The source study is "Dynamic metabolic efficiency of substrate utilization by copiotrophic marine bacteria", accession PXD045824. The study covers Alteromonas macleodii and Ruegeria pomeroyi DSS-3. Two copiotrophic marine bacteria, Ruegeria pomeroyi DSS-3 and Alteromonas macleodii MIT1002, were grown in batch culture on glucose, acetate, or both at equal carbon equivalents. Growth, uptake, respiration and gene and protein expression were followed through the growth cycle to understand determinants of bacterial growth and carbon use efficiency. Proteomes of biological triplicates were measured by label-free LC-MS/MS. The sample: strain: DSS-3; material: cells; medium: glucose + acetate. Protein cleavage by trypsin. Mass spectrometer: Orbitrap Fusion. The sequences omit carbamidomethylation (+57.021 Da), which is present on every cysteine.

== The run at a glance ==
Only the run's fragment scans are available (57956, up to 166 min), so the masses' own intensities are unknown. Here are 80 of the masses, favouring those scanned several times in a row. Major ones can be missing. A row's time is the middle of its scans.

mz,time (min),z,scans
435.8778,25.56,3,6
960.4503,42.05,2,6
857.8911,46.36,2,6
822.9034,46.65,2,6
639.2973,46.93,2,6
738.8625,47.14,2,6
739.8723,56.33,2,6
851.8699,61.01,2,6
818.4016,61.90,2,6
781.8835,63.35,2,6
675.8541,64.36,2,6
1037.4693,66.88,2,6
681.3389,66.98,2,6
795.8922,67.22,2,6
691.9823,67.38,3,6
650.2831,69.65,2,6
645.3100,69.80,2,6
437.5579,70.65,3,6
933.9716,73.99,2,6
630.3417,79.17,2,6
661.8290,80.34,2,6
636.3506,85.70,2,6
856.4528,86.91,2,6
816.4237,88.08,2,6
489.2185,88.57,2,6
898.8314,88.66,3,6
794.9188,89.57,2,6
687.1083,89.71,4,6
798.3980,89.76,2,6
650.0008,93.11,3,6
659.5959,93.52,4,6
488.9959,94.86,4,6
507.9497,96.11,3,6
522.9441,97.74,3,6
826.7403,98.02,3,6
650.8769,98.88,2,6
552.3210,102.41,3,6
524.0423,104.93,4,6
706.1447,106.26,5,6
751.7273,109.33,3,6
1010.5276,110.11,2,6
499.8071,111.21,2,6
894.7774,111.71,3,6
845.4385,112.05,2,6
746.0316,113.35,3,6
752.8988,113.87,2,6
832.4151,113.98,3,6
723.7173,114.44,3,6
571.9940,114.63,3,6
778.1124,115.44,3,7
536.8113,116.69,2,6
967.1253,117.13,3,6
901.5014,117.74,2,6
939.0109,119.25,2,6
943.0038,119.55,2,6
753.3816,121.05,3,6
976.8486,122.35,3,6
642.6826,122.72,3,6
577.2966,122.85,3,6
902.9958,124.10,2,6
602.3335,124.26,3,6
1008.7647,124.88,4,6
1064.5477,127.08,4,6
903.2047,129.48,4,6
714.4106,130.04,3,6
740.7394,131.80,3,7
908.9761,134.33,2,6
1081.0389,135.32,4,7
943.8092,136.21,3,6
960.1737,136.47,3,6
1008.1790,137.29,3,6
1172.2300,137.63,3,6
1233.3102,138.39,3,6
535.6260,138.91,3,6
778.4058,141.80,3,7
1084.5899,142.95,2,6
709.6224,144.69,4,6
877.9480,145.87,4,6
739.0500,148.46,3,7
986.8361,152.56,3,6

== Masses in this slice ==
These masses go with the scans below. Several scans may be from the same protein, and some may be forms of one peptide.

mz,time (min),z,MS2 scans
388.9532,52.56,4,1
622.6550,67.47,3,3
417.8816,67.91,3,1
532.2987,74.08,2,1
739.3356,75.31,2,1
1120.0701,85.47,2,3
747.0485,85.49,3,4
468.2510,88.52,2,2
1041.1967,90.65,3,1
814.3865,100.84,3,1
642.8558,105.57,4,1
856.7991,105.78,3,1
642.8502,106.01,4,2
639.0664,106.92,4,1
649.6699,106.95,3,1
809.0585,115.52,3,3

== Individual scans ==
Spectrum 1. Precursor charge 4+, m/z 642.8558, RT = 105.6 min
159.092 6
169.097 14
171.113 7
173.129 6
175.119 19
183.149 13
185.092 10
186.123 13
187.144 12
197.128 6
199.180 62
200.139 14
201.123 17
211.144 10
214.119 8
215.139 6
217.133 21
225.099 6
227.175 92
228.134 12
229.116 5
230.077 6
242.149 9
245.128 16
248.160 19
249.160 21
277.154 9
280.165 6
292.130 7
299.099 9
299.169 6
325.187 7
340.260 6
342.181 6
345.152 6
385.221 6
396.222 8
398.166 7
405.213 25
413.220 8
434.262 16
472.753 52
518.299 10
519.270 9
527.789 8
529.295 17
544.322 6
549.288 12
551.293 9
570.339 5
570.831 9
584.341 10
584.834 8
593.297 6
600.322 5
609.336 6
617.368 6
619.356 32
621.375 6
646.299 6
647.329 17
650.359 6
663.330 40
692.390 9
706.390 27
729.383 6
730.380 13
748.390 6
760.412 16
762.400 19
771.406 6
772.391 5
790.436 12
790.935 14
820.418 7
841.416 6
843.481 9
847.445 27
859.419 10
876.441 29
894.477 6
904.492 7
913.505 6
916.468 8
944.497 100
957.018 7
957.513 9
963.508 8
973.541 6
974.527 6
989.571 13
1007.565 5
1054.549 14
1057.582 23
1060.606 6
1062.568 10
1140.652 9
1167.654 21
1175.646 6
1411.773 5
Best hit: LYQLVKDGHLPFPAINVNDSVTK
Match probability: 90%
Protein: Adenosylhomocysteinase (ahcY, Q5LLR0)
Explained peaks: 248.160 (y2), 434.262 (y4), 549.288 (y5), 663.330 (y6), 762.400 (y7), 876.441 (y8), 551.293 (y15³⁺), 277.154 (b2), 405.213 (b3), 518.299 (b4), 617.368 (b5), 527.789 (b9²⁺), 1167.654 (b10), 1411.773 (b12), 706.390 (b12²⁺), 790.436 (b14²⁺), 646.299 (y6-NH3), 859.419 (y8-NH3), 519.270 (b9-NH3²⁺), 249.160 (a2), 299.169 (int(AIN)), 342.181 (int(PFP)), 396.222 (int(PAIN)), 413.220 (int(PFPA)), 609.336 (int(PAINVN)), 790.935 (b14²⁺ isotope)

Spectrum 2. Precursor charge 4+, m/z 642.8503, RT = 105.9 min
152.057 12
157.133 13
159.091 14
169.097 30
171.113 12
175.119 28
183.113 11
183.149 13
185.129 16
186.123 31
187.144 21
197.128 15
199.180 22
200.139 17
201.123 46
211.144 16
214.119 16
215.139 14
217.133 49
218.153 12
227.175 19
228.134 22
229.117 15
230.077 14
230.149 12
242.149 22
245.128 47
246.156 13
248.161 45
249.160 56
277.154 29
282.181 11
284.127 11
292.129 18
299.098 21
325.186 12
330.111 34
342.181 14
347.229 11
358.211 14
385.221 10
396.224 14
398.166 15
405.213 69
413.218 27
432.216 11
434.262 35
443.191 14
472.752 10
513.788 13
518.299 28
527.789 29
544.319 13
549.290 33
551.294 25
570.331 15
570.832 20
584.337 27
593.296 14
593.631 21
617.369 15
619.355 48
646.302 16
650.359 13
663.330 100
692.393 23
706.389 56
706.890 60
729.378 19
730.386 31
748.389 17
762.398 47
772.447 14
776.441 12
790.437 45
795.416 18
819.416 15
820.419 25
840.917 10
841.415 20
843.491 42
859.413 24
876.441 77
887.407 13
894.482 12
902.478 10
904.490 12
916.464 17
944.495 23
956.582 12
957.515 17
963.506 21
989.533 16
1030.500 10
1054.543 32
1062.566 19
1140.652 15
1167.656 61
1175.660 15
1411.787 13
Same precursor as scan 1 and at about the same time. The peaks in common include that scan's b14²⁺, y2, y4, y5, y6, y7, y8 and y15³⁺.
Best hit: LYQLVKDGHLPFPAINVNDSVTK
Match probability: 99%
Protein: Adenosylhomocysteinase (ahcY, Q5LLR0)
Explained peaks: 248.161 (y2), 347.229 (y3), 434.262 (y4), 549.290 (y5), 663.330 (y6), 762.398 (y7), 876.441 (y8), 989.533 (y9), 551.294 (y15³⁺), 277.154 (b2), 405.213 (b3), 518.299 (b4), 617.369 (b5), 527.789 (b9²⁺), 1167.656 (b10), 584.337 (b10²⁺), 1411.787 (b12), 706.389 (b12²⁺), 790.437 (b14²⁺), 230.149 (y2-H2O), 646.302 (y6-NH3), 859.413 (y8-NH3), 249.160 (a2), 282.181 (int(PAI)), 342.181 (int(PFP)), 358.211 (int(LPF)), 396.224 (int(PAIN)), 413.218 (int(PFPA)), 443.191 (int(NVND)), 706.890 (b12²⁺ isotope)

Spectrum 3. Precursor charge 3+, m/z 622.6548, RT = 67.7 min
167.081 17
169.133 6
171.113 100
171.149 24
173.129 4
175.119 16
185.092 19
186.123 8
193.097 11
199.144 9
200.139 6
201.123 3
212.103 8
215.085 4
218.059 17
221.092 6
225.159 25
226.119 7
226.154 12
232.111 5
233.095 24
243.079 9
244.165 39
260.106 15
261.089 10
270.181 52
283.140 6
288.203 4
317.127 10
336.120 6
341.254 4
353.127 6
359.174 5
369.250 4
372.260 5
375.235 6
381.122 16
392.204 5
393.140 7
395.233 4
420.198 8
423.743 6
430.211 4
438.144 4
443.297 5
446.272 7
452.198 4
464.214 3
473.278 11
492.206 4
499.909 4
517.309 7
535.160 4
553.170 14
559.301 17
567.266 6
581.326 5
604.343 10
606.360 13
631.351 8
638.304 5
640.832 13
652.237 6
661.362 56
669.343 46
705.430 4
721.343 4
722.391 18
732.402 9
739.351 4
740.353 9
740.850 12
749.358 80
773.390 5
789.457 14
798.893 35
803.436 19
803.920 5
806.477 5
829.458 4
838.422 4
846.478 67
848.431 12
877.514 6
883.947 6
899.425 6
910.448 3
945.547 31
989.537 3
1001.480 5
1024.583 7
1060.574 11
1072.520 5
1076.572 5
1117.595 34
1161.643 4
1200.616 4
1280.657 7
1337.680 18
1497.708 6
Best hit: VAVVCGYGDVGKGSAASLR
Match probability: 99%
Protein: Adenosylhomocysteinase (ahcY, Q5LLR0)
Explained peaks: 175.119 (y1), 288.203 (y2), 375.235 (y3), 446.272 (y4), 517.309 (y5), 604.343 (y6), 661.362 (y7), 789.457 (y8), 395.233 (y8²⁺), 846.478 (y9), 423.743 (y9²⁺), 945.547 (y10), 473.278 (y10²⁺), 1060.574 (y11), 1117.595 (y12), 559.301 (y12²⁺), 1280.657 (y13), 640.832 (y13²⁺), 1337.680 (y14), 669.343 (y14²⁺), 1497.708 (y15), 798.893 (y16²⁺), 848.431 (y17²⁺), 883.947 (y18²⁺), 171.113 (b2), 270.181 (b3), 369.250 (b4), 749.358 (b7), 829.458 (y9-NH3), 740.353 (y15-H2O²⁺), 740.850 (y15-NH3²⁺), 341.254 (a4), 171.149 (int(VV-CO)), 173.129 (int(SL-CO)), 186.123 (int(GK)), 193.097 (int(GY-CO)), 199.144 (int(VV)), 201.123 (int(SL)), 218.059 (int(CG)), 221.092 (int(GY)), 232.111 (int(VC-CO)), 260.106 (int(VC)), 317.127 (int(VCG)), 336.120 (int(YGD)), 359.174 (int(VVC)), 381.122 (int(CGY)), 393.140 (int(GYGD)), 430.211 (int(AVVC)), 438.144 (int(CGYG))
Likely co-fragmented peptide: EMYPNAHFATVYAKPK [z=3] - 244.165 (y2), 261.089 (b2), 372.260 (y3), 443.297 (y4), 606.360 (y5), 705.430 (y6), 806.477 (y7), 877.514 (y8), 1024.583 (y9), 1161.643 (y10)

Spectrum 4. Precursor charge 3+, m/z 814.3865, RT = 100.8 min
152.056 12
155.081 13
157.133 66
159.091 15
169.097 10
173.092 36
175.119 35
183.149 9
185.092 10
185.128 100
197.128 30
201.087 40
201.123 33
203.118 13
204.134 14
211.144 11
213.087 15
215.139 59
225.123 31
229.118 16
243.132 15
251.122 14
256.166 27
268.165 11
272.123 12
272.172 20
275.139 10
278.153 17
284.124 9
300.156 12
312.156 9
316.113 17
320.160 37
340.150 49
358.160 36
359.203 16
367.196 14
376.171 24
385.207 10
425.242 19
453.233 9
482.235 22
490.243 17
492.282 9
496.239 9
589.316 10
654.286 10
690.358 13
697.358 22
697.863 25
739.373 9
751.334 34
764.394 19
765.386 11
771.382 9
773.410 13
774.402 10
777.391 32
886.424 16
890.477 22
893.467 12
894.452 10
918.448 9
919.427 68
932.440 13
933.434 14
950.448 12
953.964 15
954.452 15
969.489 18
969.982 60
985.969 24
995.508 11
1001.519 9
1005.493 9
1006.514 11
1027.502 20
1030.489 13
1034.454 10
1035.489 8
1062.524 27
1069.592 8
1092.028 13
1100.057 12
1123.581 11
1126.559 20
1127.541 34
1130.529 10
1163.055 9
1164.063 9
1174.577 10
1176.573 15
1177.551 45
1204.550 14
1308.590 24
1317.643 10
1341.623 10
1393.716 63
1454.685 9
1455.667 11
Best hit: ELDIAETEM[+15.9949]PGLMTLREEYGK
Match probability: 99%
Protein: Adenosylhomocysteinase (ahcY, Q5LLR0)
Explained peaks: 204.134 (y2), 367.196 (y3), 496.239 (y4), 894.452 (y7), 995.508 (y8), 1126.559 (y9), 1393.716 (y12), 697.358 (y12²⁺), 950.448 (y16²⁺), 985.969 (y17²⁺), 243.132 (b2), 358.160 (b3), 918.448 (y16-CH4SO²⁺), 953.964 (y17-CH4SO²⁺), 225.123 (b2-H2O), 340.150 (b3-H2O), 453.233 (b4-H2O), 215.139 (a2), 697.863 (y12²⁺ isotope)
Likely co-fragmented peptide: LAAEDPSFRVETDIESGQTIMK [z=3] - 185.128 (b2), 256.166 (b3), 278.153 (y2), 385.207 (b4), 492.282 (y4), 764.394 (y7)

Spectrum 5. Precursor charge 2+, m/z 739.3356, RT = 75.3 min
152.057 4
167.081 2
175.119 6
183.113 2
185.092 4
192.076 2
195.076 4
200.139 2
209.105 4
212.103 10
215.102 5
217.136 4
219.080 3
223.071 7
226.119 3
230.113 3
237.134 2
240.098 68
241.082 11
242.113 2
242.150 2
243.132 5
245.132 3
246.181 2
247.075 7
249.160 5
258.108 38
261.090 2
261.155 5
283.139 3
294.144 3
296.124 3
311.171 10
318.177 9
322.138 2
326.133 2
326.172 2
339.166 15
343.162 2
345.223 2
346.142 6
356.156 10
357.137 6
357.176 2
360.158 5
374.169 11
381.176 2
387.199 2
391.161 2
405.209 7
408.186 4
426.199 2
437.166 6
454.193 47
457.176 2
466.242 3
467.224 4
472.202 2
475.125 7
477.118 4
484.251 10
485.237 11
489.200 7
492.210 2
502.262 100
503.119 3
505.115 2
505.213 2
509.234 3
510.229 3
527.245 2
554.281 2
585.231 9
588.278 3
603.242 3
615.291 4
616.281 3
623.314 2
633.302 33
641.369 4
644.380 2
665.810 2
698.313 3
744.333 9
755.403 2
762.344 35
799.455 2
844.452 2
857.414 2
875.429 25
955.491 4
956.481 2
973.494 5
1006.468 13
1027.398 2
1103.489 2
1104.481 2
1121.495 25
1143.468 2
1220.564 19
Best hit: EQVDMIEMPSGNK
Match probability: 99%
Protein: Adenosylhomocysteinase (ahcY, Q5LLR0)
Explained peaks: 261.155 (y2), 318.177 (y3), 405.209 (y4), 502.262 (y5), 633.302 (y6), 762.344 (y7), 875.429 (y8), 1006.468 (y9), 1121.495 (y10), 1220.564 (y11), 258.108 (b2), 357.176 (b3), 472.202 (b4), 603.242 (b5), 387.199 (y4-H2O), 484.251 (y5-H2O), 485.237 (y5-NH3), 615.291 (y6-H2O), 616.281 (y6-NH3), 744.333 (y7-H2O), 857.414 (y8-H2O), 1103.489 (y10-H2O), 665.810 (y12-H2O²⁺), 240.098 (b2-H2O), 241.082 (b2-NH3), 339.166 (b3-H2O), 454.193 (b4-H2O), 585.231 (b5-H2O), 698.313 (b6-H2O), 1143.468 (b10-NH3), 230.113 (a2), 167.081 (int(PS-H2O)), 185.092 (int(PS)), 215.102 (int(VD)), 217.136 (int(MI-CO)), 219.080 (int(DM-CO)), 242.113 (int(PSG)), 243.132 (int(IE)), 245.132 (int(MI)), 247.075 (int(DM)), 261.090 (int(EM)), 343.162 (int(QVD)), 346.142 (int(VDM)), 356.156 (int(PSGN)), 360.158 (int(DMI)), 489.200 (int(DMIE)), 505.213 (int(MIEM))

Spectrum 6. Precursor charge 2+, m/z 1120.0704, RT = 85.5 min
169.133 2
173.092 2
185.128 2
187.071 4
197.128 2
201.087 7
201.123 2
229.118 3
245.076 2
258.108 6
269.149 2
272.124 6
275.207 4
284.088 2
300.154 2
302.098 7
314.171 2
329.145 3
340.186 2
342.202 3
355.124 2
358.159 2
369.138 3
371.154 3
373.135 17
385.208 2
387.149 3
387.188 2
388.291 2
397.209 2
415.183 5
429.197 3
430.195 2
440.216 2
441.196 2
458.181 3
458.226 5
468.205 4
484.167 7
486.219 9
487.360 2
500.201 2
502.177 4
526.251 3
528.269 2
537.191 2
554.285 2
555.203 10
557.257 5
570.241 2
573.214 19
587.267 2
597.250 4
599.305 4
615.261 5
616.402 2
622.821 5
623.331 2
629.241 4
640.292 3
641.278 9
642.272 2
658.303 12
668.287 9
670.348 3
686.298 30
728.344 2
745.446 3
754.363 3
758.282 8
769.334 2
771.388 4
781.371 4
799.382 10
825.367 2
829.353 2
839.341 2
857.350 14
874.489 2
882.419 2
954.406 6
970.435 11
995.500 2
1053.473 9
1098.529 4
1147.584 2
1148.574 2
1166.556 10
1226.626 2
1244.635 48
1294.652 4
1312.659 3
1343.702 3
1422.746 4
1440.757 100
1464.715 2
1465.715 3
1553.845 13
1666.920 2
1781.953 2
Best hit: AEAGEDIIPVPGSEEEEVIKK
Match probability: 99%
Protein: Adenosylhomocysteinase (ahcY, Q5LLR0)
Explained peaks: 275.207 (y2), 388.291 (y3), 487.360 (y4), 616.402 (y5), 745.446 (y6), 874.489 (y7), 1147.584 (y10), 1244.635 (y11), 622.821 (y11²⁺), 1343.702 (y12), 1440.757 (y13), 1553.845 (y14), 1666.920 (y15), 1781.953 (y16), 201.087 (b2), 272.124 (b3), 329.145 (b4), 573.214 (b6), 686.298 (b7), 799.382 (b8), 995.500 (b10), 1226.626 (y11-H2O), 1422.746 (y13-H2O), 555.203 (b6-H2O), 668.287 (b7-H2O), 781.371 (b8-H2O), 173.092 (a2), 658.303 (a7), 771.388 (a8), 169.133 (int(PV-CO)), 187.071 (int(GE)), 197.128 (int(PV)), 201.123 (int(DI-CO)), 229.118 (int(DI)), 245.076 (int(ED)), 258.108 (int(EAG)), 284.088 (int(GED-H2O)), 302.098 (int(GED)), 342.202 (int(DII)), 358.159 (int(EDI)), 371.154 (int(PGSE)), 373.135 (int(AGED)), 387.149 (int(EAGE)), 415.183 (int(GEDI)), 500.201 (int(PGSEE)), 629.241 (int(PGSEEE))

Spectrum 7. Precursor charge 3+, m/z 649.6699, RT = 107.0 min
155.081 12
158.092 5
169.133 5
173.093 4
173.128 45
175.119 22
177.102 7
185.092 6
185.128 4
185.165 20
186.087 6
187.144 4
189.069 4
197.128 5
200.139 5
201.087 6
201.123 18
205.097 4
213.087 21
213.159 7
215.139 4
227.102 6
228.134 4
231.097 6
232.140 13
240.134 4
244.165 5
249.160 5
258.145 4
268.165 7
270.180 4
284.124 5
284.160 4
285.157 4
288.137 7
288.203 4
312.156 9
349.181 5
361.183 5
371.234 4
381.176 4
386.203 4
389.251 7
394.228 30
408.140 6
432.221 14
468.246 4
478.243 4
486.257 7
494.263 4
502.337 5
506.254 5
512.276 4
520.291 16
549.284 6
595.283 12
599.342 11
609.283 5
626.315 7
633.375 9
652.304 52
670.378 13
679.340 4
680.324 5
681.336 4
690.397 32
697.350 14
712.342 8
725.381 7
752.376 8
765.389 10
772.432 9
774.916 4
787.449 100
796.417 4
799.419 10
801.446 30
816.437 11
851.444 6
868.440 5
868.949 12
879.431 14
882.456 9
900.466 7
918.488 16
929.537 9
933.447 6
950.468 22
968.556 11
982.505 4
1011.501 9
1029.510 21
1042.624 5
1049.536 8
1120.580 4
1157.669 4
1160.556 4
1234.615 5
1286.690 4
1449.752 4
Best hit: KELDIAETEMPGLMTLR
Match probability: 99%
Protein: Adenosylhomocysteinase (ahcY, Q5LLR0)
Explained peaks: 175.119 (y1), 288.203 (y2), 389.251 (y3), 520.291 (y4), 633.375 (y5), 690.397 (y6), 787.449 (y7), 394.228 (y7²⁺), 918.488 (y8), 258.145 (b2), 486.257 (b4), 599.342 (b5), 670.378 (b6), 799.419 (b7), 900.466 (b8), 1029.510 (b9), 1160.556 (b10), 158.092 (y1-NH3), 240.134 (b2-H2O), 468.246 (b4-H2O), 882.456 (b8-H2O), 1011.501 (b9-H2O), 506.254 (b9-H2O²⁺), 268.165 (int(PGL))
Likely co-fragmented peptide: TVPDVSLNAVANLGYAEGR [z=3] - 201.123 (b2), 232.140 (y2), 361.183 (y3), 432.221 (y4), 595.283 (y5), 652.304 (y6), 765.389 (y7), 879.431 (y8), 950.468 (y9), 1049.536 (y10), 1120.580 (y11), 1234.615 (y12)

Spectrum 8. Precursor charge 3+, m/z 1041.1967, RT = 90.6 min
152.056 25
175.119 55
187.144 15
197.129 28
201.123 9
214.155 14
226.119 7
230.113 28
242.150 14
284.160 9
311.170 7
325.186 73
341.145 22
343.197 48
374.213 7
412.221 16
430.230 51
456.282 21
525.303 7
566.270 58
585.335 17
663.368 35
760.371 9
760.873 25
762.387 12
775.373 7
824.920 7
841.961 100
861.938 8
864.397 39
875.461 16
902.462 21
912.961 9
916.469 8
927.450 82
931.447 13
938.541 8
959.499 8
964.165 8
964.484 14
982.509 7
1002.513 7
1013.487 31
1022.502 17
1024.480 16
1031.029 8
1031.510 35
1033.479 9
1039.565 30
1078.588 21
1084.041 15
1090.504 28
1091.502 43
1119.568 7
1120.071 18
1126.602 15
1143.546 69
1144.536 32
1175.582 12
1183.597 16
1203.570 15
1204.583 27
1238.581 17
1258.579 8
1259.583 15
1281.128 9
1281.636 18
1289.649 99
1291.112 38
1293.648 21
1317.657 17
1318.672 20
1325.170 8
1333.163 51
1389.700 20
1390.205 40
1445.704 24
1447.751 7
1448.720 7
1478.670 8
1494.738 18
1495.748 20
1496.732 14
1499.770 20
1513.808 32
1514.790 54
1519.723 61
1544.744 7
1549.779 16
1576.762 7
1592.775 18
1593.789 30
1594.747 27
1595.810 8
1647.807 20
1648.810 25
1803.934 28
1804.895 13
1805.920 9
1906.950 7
Best hit: LTQLSPDQASYIGVKPEGPFKPEHYRY picked at isotope +1
Match probability: 90%
Protein: Adenosylhomocysteinase (ahcY, Q5LLR0)
Explained peaks: 864.397 (y6), 1293.648 (y10), 1519.723 (y12), 760.371 (y12²⁺), 1647.807 (y13), 1803.934 (y15), 902.462 (y15²⁺), 1084.041 (y18²⁺), 1119.568 (y19²⁺), 1183.597 (y20²⁺), 1289.649 (y22²⁺), 1333.163 (y23²⁺), 1389.700 (y24²⁺), 343.197 (b3), 456.282 (b4), 1204.583 (b11), 1317.657 (b12), 1281.128 (y22-NH3²⁺), 1495.748 (y26-NH3²⁺), 197.129 (b2-H2O), 325.186 (b3-H2O), 525.303 (b5-H2O), 1024.480 (b10-NH3), 982.509 (b19-H2O²⁺), 1120.071 (b21-H2O²⁺), 187.144 (a2), 341.145 (int(PDQ)), 412.221 (int(KPEG)), 430.230 (int(TQLS)), 760.873 (y12²⁺ isotope), 1281.636 (y22-NH3²⁺ isotope), 1390.205 (y24²⁺ isotope), 1648.810 (y13 isotope)

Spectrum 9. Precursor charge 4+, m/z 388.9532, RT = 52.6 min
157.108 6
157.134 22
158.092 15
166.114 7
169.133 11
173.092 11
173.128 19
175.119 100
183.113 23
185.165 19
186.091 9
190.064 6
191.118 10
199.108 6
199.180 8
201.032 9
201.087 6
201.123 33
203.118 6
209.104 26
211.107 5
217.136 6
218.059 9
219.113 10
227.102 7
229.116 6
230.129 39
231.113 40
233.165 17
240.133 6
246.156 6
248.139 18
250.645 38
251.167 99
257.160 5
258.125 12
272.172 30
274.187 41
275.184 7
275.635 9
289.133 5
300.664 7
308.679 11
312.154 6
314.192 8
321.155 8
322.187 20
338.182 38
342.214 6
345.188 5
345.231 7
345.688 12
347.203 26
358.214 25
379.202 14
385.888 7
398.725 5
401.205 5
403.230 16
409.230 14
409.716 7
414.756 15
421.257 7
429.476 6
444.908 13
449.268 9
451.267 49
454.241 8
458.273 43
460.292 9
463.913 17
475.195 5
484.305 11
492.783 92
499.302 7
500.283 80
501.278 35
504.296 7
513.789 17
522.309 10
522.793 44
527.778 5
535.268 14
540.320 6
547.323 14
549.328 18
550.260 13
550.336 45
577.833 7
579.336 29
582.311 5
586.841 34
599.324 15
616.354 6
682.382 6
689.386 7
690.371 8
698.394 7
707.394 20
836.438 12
Best hit: YGCKESLVDGIRR
Match probability: 99%
Protein: Adenosylhomocysteinase (ahcY, Q5LLR0)
Explained peaks: 175.119 (y1), 166.114 (y2²⁺), 251.167 (y4²⁺), 616.354 (y5), 308.679 (y5²⁺), 358.214 (y6²⁺), 414.756 (y7²⁺), 458.273 (y8²⁺), 522.793 (y9²⁺), 586.841 (y10²⁺), 444.908 (y11³⁺), 463.913 (y12³⁺), 157.108 (y1-H2O), 158.092 (y1-NH3), 314.192 (y2-NH3), 599.324 (y5-NH3), 698.394 (y6-NH3), 449.268 (y8-H2O²⁺), 513.789 (y9-H2O²⁺), 577.833 (y10-H2O²⁺), 475.195 (int(GCKE))
Likely co-fragmented peptide: AHIVTPSITAR [z=3] - 209.104 (b2), 246.156 (y2), 322.187 (b3), 347.203 (y3), 421.257 (b4), 547.323 (y5)

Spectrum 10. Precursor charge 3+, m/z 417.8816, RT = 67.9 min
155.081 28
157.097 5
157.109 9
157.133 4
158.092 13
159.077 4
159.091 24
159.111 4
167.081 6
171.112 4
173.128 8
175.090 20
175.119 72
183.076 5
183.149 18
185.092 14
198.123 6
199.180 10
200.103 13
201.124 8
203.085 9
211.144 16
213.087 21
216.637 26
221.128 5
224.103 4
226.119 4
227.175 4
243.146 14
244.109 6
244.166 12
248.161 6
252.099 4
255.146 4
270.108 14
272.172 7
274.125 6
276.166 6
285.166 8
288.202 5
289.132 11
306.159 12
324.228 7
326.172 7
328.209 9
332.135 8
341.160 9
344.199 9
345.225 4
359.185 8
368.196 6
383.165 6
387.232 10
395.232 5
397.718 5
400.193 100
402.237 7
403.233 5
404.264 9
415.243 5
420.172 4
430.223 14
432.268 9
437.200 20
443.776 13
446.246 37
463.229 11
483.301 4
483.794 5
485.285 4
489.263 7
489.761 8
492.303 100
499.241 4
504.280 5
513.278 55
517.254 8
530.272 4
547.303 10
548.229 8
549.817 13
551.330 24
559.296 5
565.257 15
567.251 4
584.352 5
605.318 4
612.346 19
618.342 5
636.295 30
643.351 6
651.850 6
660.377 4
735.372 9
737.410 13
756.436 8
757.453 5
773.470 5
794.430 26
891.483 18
Best hit: no peptide assigned
A peptide near this m/z would explain some peaks: RQDIVAQMMR [z=3] - 175.119 (y1), 285.166 (b2), 306.159 (y2), 400.193 (b3), 437.200 (y3), 513.278 (b4), 565.257 (y4), 612.346 (b5), 636.295 (y5)

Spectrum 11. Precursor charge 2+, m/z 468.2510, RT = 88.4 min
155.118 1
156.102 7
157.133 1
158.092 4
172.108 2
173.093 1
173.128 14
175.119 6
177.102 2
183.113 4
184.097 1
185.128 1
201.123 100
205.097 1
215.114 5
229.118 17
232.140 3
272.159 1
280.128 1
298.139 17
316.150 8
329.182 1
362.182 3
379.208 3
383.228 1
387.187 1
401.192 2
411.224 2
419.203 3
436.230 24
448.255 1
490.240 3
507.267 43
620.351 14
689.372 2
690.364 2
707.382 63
Best hit: DISLAGFGR
Match probability: 99%
Protein: Adenosylhomocysteinase (ahcY, Q5LLR0)
Explained peaks: 175.119 (y1), 232.140 (y2), 379.208 (y3), 436.230 (y4), 507.267 (y5), 620.351 (y6), 707.382 (y7), 229.118 (b2), 316.150 (b3), 158.092 (y1-NH3), 215.114 (y2-NH3), 362.182 (y3-NH3), 419.203 (y4-NH3), 490.240 (y5-NH3), 689.372 (y7-H2O), 298.139 (b3-H2O), 411.224 (b4-H2O), 201.123 (a2), 157.133 (int(LA-CO)), 177.102 (int(GF-CO)), 185.128 (int(LA)), 205.097 (int(GF)), 272.159 (int(SLA)), 329.182 (int(SLAG))

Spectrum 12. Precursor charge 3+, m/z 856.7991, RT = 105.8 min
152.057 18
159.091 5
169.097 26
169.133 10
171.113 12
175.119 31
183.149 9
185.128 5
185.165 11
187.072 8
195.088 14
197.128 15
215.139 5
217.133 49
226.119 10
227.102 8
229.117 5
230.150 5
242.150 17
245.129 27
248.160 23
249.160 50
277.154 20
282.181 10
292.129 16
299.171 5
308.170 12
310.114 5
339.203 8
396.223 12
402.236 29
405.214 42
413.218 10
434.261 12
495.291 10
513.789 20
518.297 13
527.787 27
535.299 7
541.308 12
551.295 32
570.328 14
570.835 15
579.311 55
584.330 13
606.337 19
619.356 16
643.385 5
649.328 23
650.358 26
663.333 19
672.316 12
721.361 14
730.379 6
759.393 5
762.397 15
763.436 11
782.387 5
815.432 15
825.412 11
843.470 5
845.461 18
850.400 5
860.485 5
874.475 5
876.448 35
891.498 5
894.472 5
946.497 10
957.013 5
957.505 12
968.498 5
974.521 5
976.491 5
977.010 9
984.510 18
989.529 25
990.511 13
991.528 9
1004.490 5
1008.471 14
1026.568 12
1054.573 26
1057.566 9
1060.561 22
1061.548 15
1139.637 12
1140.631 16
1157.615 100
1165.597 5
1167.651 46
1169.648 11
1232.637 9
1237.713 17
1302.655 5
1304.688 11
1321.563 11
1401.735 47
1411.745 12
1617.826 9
Same neutral mass as scan 2, in a different charge state and at about the same time. The peaks in common include scan 2's b10, b10²⁺, y2, y4, y6, y7, y8 and y9.
Best hit: LYQLVKDGHLPFPAINVNDSVTK
Match probability: 99%
Protein: Adenosylhomocysteinase (ahcY, Q5LLR0)
Explained peaks: 248.160 (y2), 434.261 (y4), 663.333 (y6), 762.397 (y7), 876.448 (y8), 989.529 (y9), 1060.561 (y10), 1157.615 (y11), 579.311 (y11²⁺), 1304.688 (y12), 1401.735 (y13), 277.154 (b2), 405.214 (b3), 518.297 (b4), 860.485 (b7), 1054.573 (b9), 527.787 (b9²⁺), 1167.651 (b10), 584.330 (b10²⁺), 230.150 (y2-H2O), 843.470 (b7-NH3), 249.160 (a2), 1026.568 (a9), 282.181 (int(PAI)), 299.171 (int(AIN)), 308.170 (int(GHL)), 310.114 (int(DGH)), 396.223 (int(PAIN)), 413.218 (int(PFPA)), 495.291 (int(PAINV))

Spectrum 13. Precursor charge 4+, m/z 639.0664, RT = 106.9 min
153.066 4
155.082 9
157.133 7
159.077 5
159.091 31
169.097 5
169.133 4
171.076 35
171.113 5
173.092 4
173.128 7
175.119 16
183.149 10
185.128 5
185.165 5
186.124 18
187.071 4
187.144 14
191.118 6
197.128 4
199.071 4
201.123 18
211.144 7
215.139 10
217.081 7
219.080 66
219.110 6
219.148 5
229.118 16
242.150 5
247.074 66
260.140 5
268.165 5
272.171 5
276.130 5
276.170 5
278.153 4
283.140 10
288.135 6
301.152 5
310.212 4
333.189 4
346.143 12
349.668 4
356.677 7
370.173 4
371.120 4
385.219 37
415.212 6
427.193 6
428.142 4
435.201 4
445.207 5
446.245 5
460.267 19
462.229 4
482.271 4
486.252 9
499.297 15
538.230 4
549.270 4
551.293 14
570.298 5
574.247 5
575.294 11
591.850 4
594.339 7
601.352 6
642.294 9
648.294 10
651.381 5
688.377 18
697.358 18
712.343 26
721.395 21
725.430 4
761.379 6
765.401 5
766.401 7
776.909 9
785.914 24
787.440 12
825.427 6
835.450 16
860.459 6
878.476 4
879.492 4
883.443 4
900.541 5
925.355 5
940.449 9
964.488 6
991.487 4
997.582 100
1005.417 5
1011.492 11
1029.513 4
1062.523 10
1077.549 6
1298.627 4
Compared with scan 7, this peptide measures about 606.25 Da heavier. Shared peaks include that scan's b4 and b9. Moved by the same mass, divided by the ion's charge: that scan's y7²⁺ to 697.358 (y12²⁺ here).
Best hit: KELDIAETEMPGLMTLREEYGK
Match probability: 60%
Protein: Adenosylhomocysteinase (ahcY, Q5LLR0), if the peptide is right
Explained peaks: 697.358 (y12²⁺), 486.252 (b4), 1029.513 (b9), 186.124 (y2-H2O), 883.443 (b8-NH3), 1011.492 (b9-H2O)
Likely co-fragmented peptide: RLDPCM[+15.9949]SEVFTWADLPEAHMK [z=4] - 278.153 (y2), 385.219 (b3), 415.212 (y3), 482.271 (b4), 712.343 (y6), 825.427 (y7), 940.449 (y8), 1005.417 (b8), 1298.627 (y11)

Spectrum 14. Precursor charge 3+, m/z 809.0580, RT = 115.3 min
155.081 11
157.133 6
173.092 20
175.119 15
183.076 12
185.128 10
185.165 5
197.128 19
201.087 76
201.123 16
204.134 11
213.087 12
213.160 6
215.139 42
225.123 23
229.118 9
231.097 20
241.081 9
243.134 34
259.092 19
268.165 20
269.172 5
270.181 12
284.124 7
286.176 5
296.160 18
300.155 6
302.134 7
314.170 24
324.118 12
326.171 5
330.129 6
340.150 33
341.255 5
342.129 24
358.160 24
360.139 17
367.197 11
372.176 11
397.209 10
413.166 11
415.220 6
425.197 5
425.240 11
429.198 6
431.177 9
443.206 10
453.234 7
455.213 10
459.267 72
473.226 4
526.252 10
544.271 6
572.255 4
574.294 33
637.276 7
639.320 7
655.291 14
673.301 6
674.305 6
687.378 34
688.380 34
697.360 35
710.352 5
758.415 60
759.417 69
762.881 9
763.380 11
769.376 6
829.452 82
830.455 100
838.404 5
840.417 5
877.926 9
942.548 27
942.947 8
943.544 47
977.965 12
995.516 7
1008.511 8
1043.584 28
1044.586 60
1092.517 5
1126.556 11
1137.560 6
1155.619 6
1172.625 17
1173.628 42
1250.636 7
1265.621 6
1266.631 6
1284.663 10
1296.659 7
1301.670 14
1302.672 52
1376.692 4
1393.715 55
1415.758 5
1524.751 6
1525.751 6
Relative to scan 4, this peptide measures about 15.99 Da lighter. Recurring here: scan 4's b2, b3, y2, y3, y8, y9, y12 and y12²⁺. Moved by the same mass, divided by the ion's charge: scan 4's y17²⁺ to 977.965.
Best hit: ELDIAETEMPGLMTLREEYGK
Match probability: 99%
Protein: Adenosylhomocysteinase (ahcY, Q5LLR0)
Explained peaks: 204.134 (y2), 367.197 (y3), 995.516 (y8), 1126.556 (y9), 1296.659 (y11), 1393.715 (y12), 697.360 (y12²⁺), 1524.751 (y13), 762.881 (y13²⁺), 877.926 (y15²⁺), 977.965 (y17²⁺), 243.134 (b2), 358.160 (b3), 763.380 (y6-H2O), 1376.692 (y12-NH3), 225.123 (b2-H2O), 340.150 (b3-H2O), 453.234 (b4-H2O), 215.139 (a2), 1525.751 (y13 isotope)
Likely co-fragmented peptide: EAIEETLAALDGGGLR [z=2] - 175.119 (y1), 201.087 (b2), 314.170 (b3), 459.267 (y5), 572.255 (b5), 574.294 (y6), 673.301 (b6), 687.378 (y7), 758.415 (y8), 829.452 (y9), 1043.584 (y11), 1172.625 (y12), 1301.670 (y13)

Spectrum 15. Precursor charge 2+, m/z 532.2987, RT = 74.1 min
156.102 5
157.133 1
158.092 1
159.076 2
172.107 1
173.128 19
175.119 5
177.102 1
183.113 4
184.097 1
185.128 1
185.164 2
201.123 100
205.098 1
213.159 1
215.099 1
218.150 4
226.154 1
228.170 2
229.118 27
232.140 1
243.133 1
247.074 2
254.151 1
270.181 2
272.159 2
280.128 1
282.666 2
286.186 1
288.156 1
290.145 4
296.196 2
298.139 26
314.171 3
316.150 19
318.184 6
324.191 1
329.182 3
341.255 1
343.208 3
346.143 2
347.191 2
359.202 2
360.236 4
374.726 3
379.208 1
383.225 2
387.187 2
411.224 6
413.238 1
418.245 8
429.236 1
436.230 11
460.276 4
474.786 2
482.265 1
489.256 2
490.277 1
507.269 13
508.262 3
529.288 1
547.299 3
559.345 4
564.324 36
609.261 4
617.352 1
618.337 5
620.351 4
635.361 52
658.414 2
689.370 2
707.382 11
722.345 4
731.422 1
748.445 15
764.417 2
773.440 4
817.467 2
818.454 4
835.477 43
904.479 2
Compared with scan 11, the neutral mass is about 128.10 Da heavier. Shared peaks include scan 11's b2 and b3. Moved by the same mass: scan 11's y2 to 360.236 (y3 here), y4 to 564.324 (y5 here), y5 to 635.361 (y6 here), y6 to 748.445 (y7 here), y7 to 835.477 (y8 here).
Best hit: DISLAGFGRK
Match probability: 99%
Protein: Adenosylhomocysteinase (ahcY, Q5LLR0)
Explained peaks: 360.236 (y3), 564.324 (y5), 282.666 (y5²⁺), 635.361 (y6), 318.184 (y6²⁺), 748.445 (y7), 374.726 (y7²⁺), 835.477 (y8), 418.245 (y8²⁺), 474.786 (y9²⁺), 229.118 (b2), 316.150 (b3), 429.236 (b4), 286.186 (y2-NH3), 343.208 (y3-NH3), 490.277 (y4-NH3), 547.299 (y5-NH3), 618.337 (y6-NH3), 731.422 (y7-NH3), 817.467 (y8-H2O), 818.454 (y8-NH3), 298.139 (b3-H2O), 411.224 (b4-H2O), 482.265 (b5-H2O), 201.123 (a2), 288.156 (a3), 157.133 (int(LA-CO)), 177.102 (int(GF-CO)), 185.128 (int(LA)), 205.098 (int(GF)), 254.151 (int(SLA-H2O)), 272.159 (int(SLA)), 329.182 (int(SLAG))

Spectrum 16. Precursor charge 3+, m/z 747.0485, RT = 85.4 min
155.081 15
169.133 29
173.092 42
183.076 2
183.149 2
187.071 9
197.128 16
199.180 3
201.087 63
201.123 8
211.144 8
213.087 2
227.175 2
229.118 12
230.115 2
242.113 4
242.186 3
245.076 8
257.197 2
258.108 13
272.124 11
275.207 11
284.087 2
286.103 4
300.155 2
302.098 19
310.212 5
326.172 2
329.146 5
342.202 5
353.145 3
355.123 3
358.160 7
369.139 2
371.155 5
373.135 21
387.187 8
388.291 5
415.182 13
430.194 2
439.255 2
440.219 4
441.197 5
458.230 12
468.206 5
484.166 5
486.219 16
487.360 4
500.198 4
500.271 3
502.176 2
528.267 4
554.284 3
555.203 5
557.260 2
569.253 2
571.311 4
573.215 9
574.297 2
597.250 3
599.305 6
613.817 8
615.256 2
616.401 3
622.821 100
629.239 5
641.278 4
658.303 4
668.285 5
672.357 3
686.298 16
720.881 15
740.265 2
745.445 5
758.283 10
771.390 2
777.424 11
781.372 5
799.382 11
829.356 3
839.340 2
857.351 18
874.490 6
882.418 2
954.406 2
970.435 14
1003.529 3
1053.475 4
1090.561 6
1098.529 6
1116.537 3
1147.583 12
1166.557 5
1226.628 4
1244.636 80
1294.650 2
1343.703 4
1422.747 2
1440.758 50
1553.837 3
The same neutral mass as scan 6, at another charge and at about the same time. Shared peaks include scan 6's y6, y7, y10, y11, y11²⁺, y12, y13 and y14.
Best hit: AEAGEDIIPVPGSEEEEVIKK
Match probability: 99%
Protein: Adenosylhomocysteinase (ahcY, Q5LLR0)
Explained peaks: 275.207 (y2), 388.291 (y3), 487.360 (y4), 616.401 (y5), 745.445 (y6), 874.490 (y7), 1003.529 (y8), 1090.561 (y9), 1147.583 (y10), 574.297 (y10²⁺), 1244.636 (y11), 622.821 (y11²⁺), 1343.703 (y12), 672.357 (y12²⁺), 1440.758 (y13), 720.881 (y13²⁺), 1553.837 (y14), 777.424 (y14²⁺), 201.087 (b2), 272.124 (b3), 329.146 (b4), 573.215 (b6), 686.298 (b7), 799.382 (b8), 257.197 (y2-H2O), 1226.628 (y11-H2O), 613.817 (y11-H2O²⁺), 1422.747 (y13-H2O), 183.076 (b2-H2O), 555.203 (b6-H2O), 668.285 (b7-H2O), 781.372 (b8-H2O), 173.092 (a2), 658.303 (a7), 771.390 (a8), 155.081 (int(PG)), 169.133 (int(PV-CO)), 183.149 (int(IP-CO)), 187.071 (int(GE)), 197.128 (int(PV)), 199.180 (int(II-CO)), 201.123 (int(DI-CO)), 211.144 (int(IP)), 227.175 (int(II)), 229.118 (int(DI)), 242.113 (int(PGS)), 242.186 (int(IK)), 245.076 (int(ED)), 258.108 (int(EAG)), 284.087 (int(GED-H2O)), 302.098 (int(GED)), 310.212 (int(IPV)), 342.202 (int(DII)), 358.160 (int(EDI)), 371.155 (int(PGSE)), 373.135 (int(AGED)), 415.182 (int(GEDI)), 439.255 (int(DIIP)), 500.198 (int(PGSEE)), 629.239 (int(PGSEEE))

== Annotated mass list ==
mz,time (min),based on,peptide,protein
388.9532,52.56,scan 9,YGCKESLVDGIRR,ahcY
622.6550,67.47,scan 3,VAVVCGYGDVGKGSAASLR,ahcY
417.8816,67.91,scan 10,no label,-
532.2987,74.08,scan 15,DISLAGFGRK,ahcY
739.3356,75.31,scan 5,EQVDMIEMPSGNK,ahcY
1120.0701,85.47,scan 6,AEAGEDIIPVPGSEEEEVIKK,ahcY
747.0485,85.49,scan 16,AEAGEDIIPVPGSEEEEVIKK,ahcY
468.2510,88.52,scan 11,DISLAGFGR,ahcY
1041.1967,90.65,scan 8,LTQLSPDQASYIGVKPEGPFKPEHYRY picked at isotope +1,ahcY
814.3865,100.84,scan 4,ELDIAETEM[+15.9949]PGLMTLREEYGK,ahcY
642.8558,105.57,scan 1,LYQLVKDGHLPFPAINVNDSVTK,ahcY
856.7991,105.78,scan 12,LYQLVKDGHLPFPAINVNDSVTK,ahcY
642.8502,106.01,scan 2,LYQLVKDGHLPFPAINVNDSVTK,ahcY
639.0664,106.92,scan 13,KELDIAETEMPGLMTLREEYGK (uncertain),"ahcY, if the peptide is right"
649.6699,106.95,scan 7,KELDIAETEMPGLMTLR,ahcY
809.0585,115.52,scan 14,ELDIAETEMPGLMTLREEYGK,ahcY

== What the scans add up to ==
- Scans 1, 2, 3, 4, 5, 6, 7, 8, 9, 11, 12, 14, 15 and 16: 10 peptides of Adenosylhomocysteinase (ahcY, Q5LLR0). These scans cover residues 9-39, 142-162, 196-218, 225-237, 247-265, 353-365 and 436-462 of its 462 residues. Scan 13 may belong here too.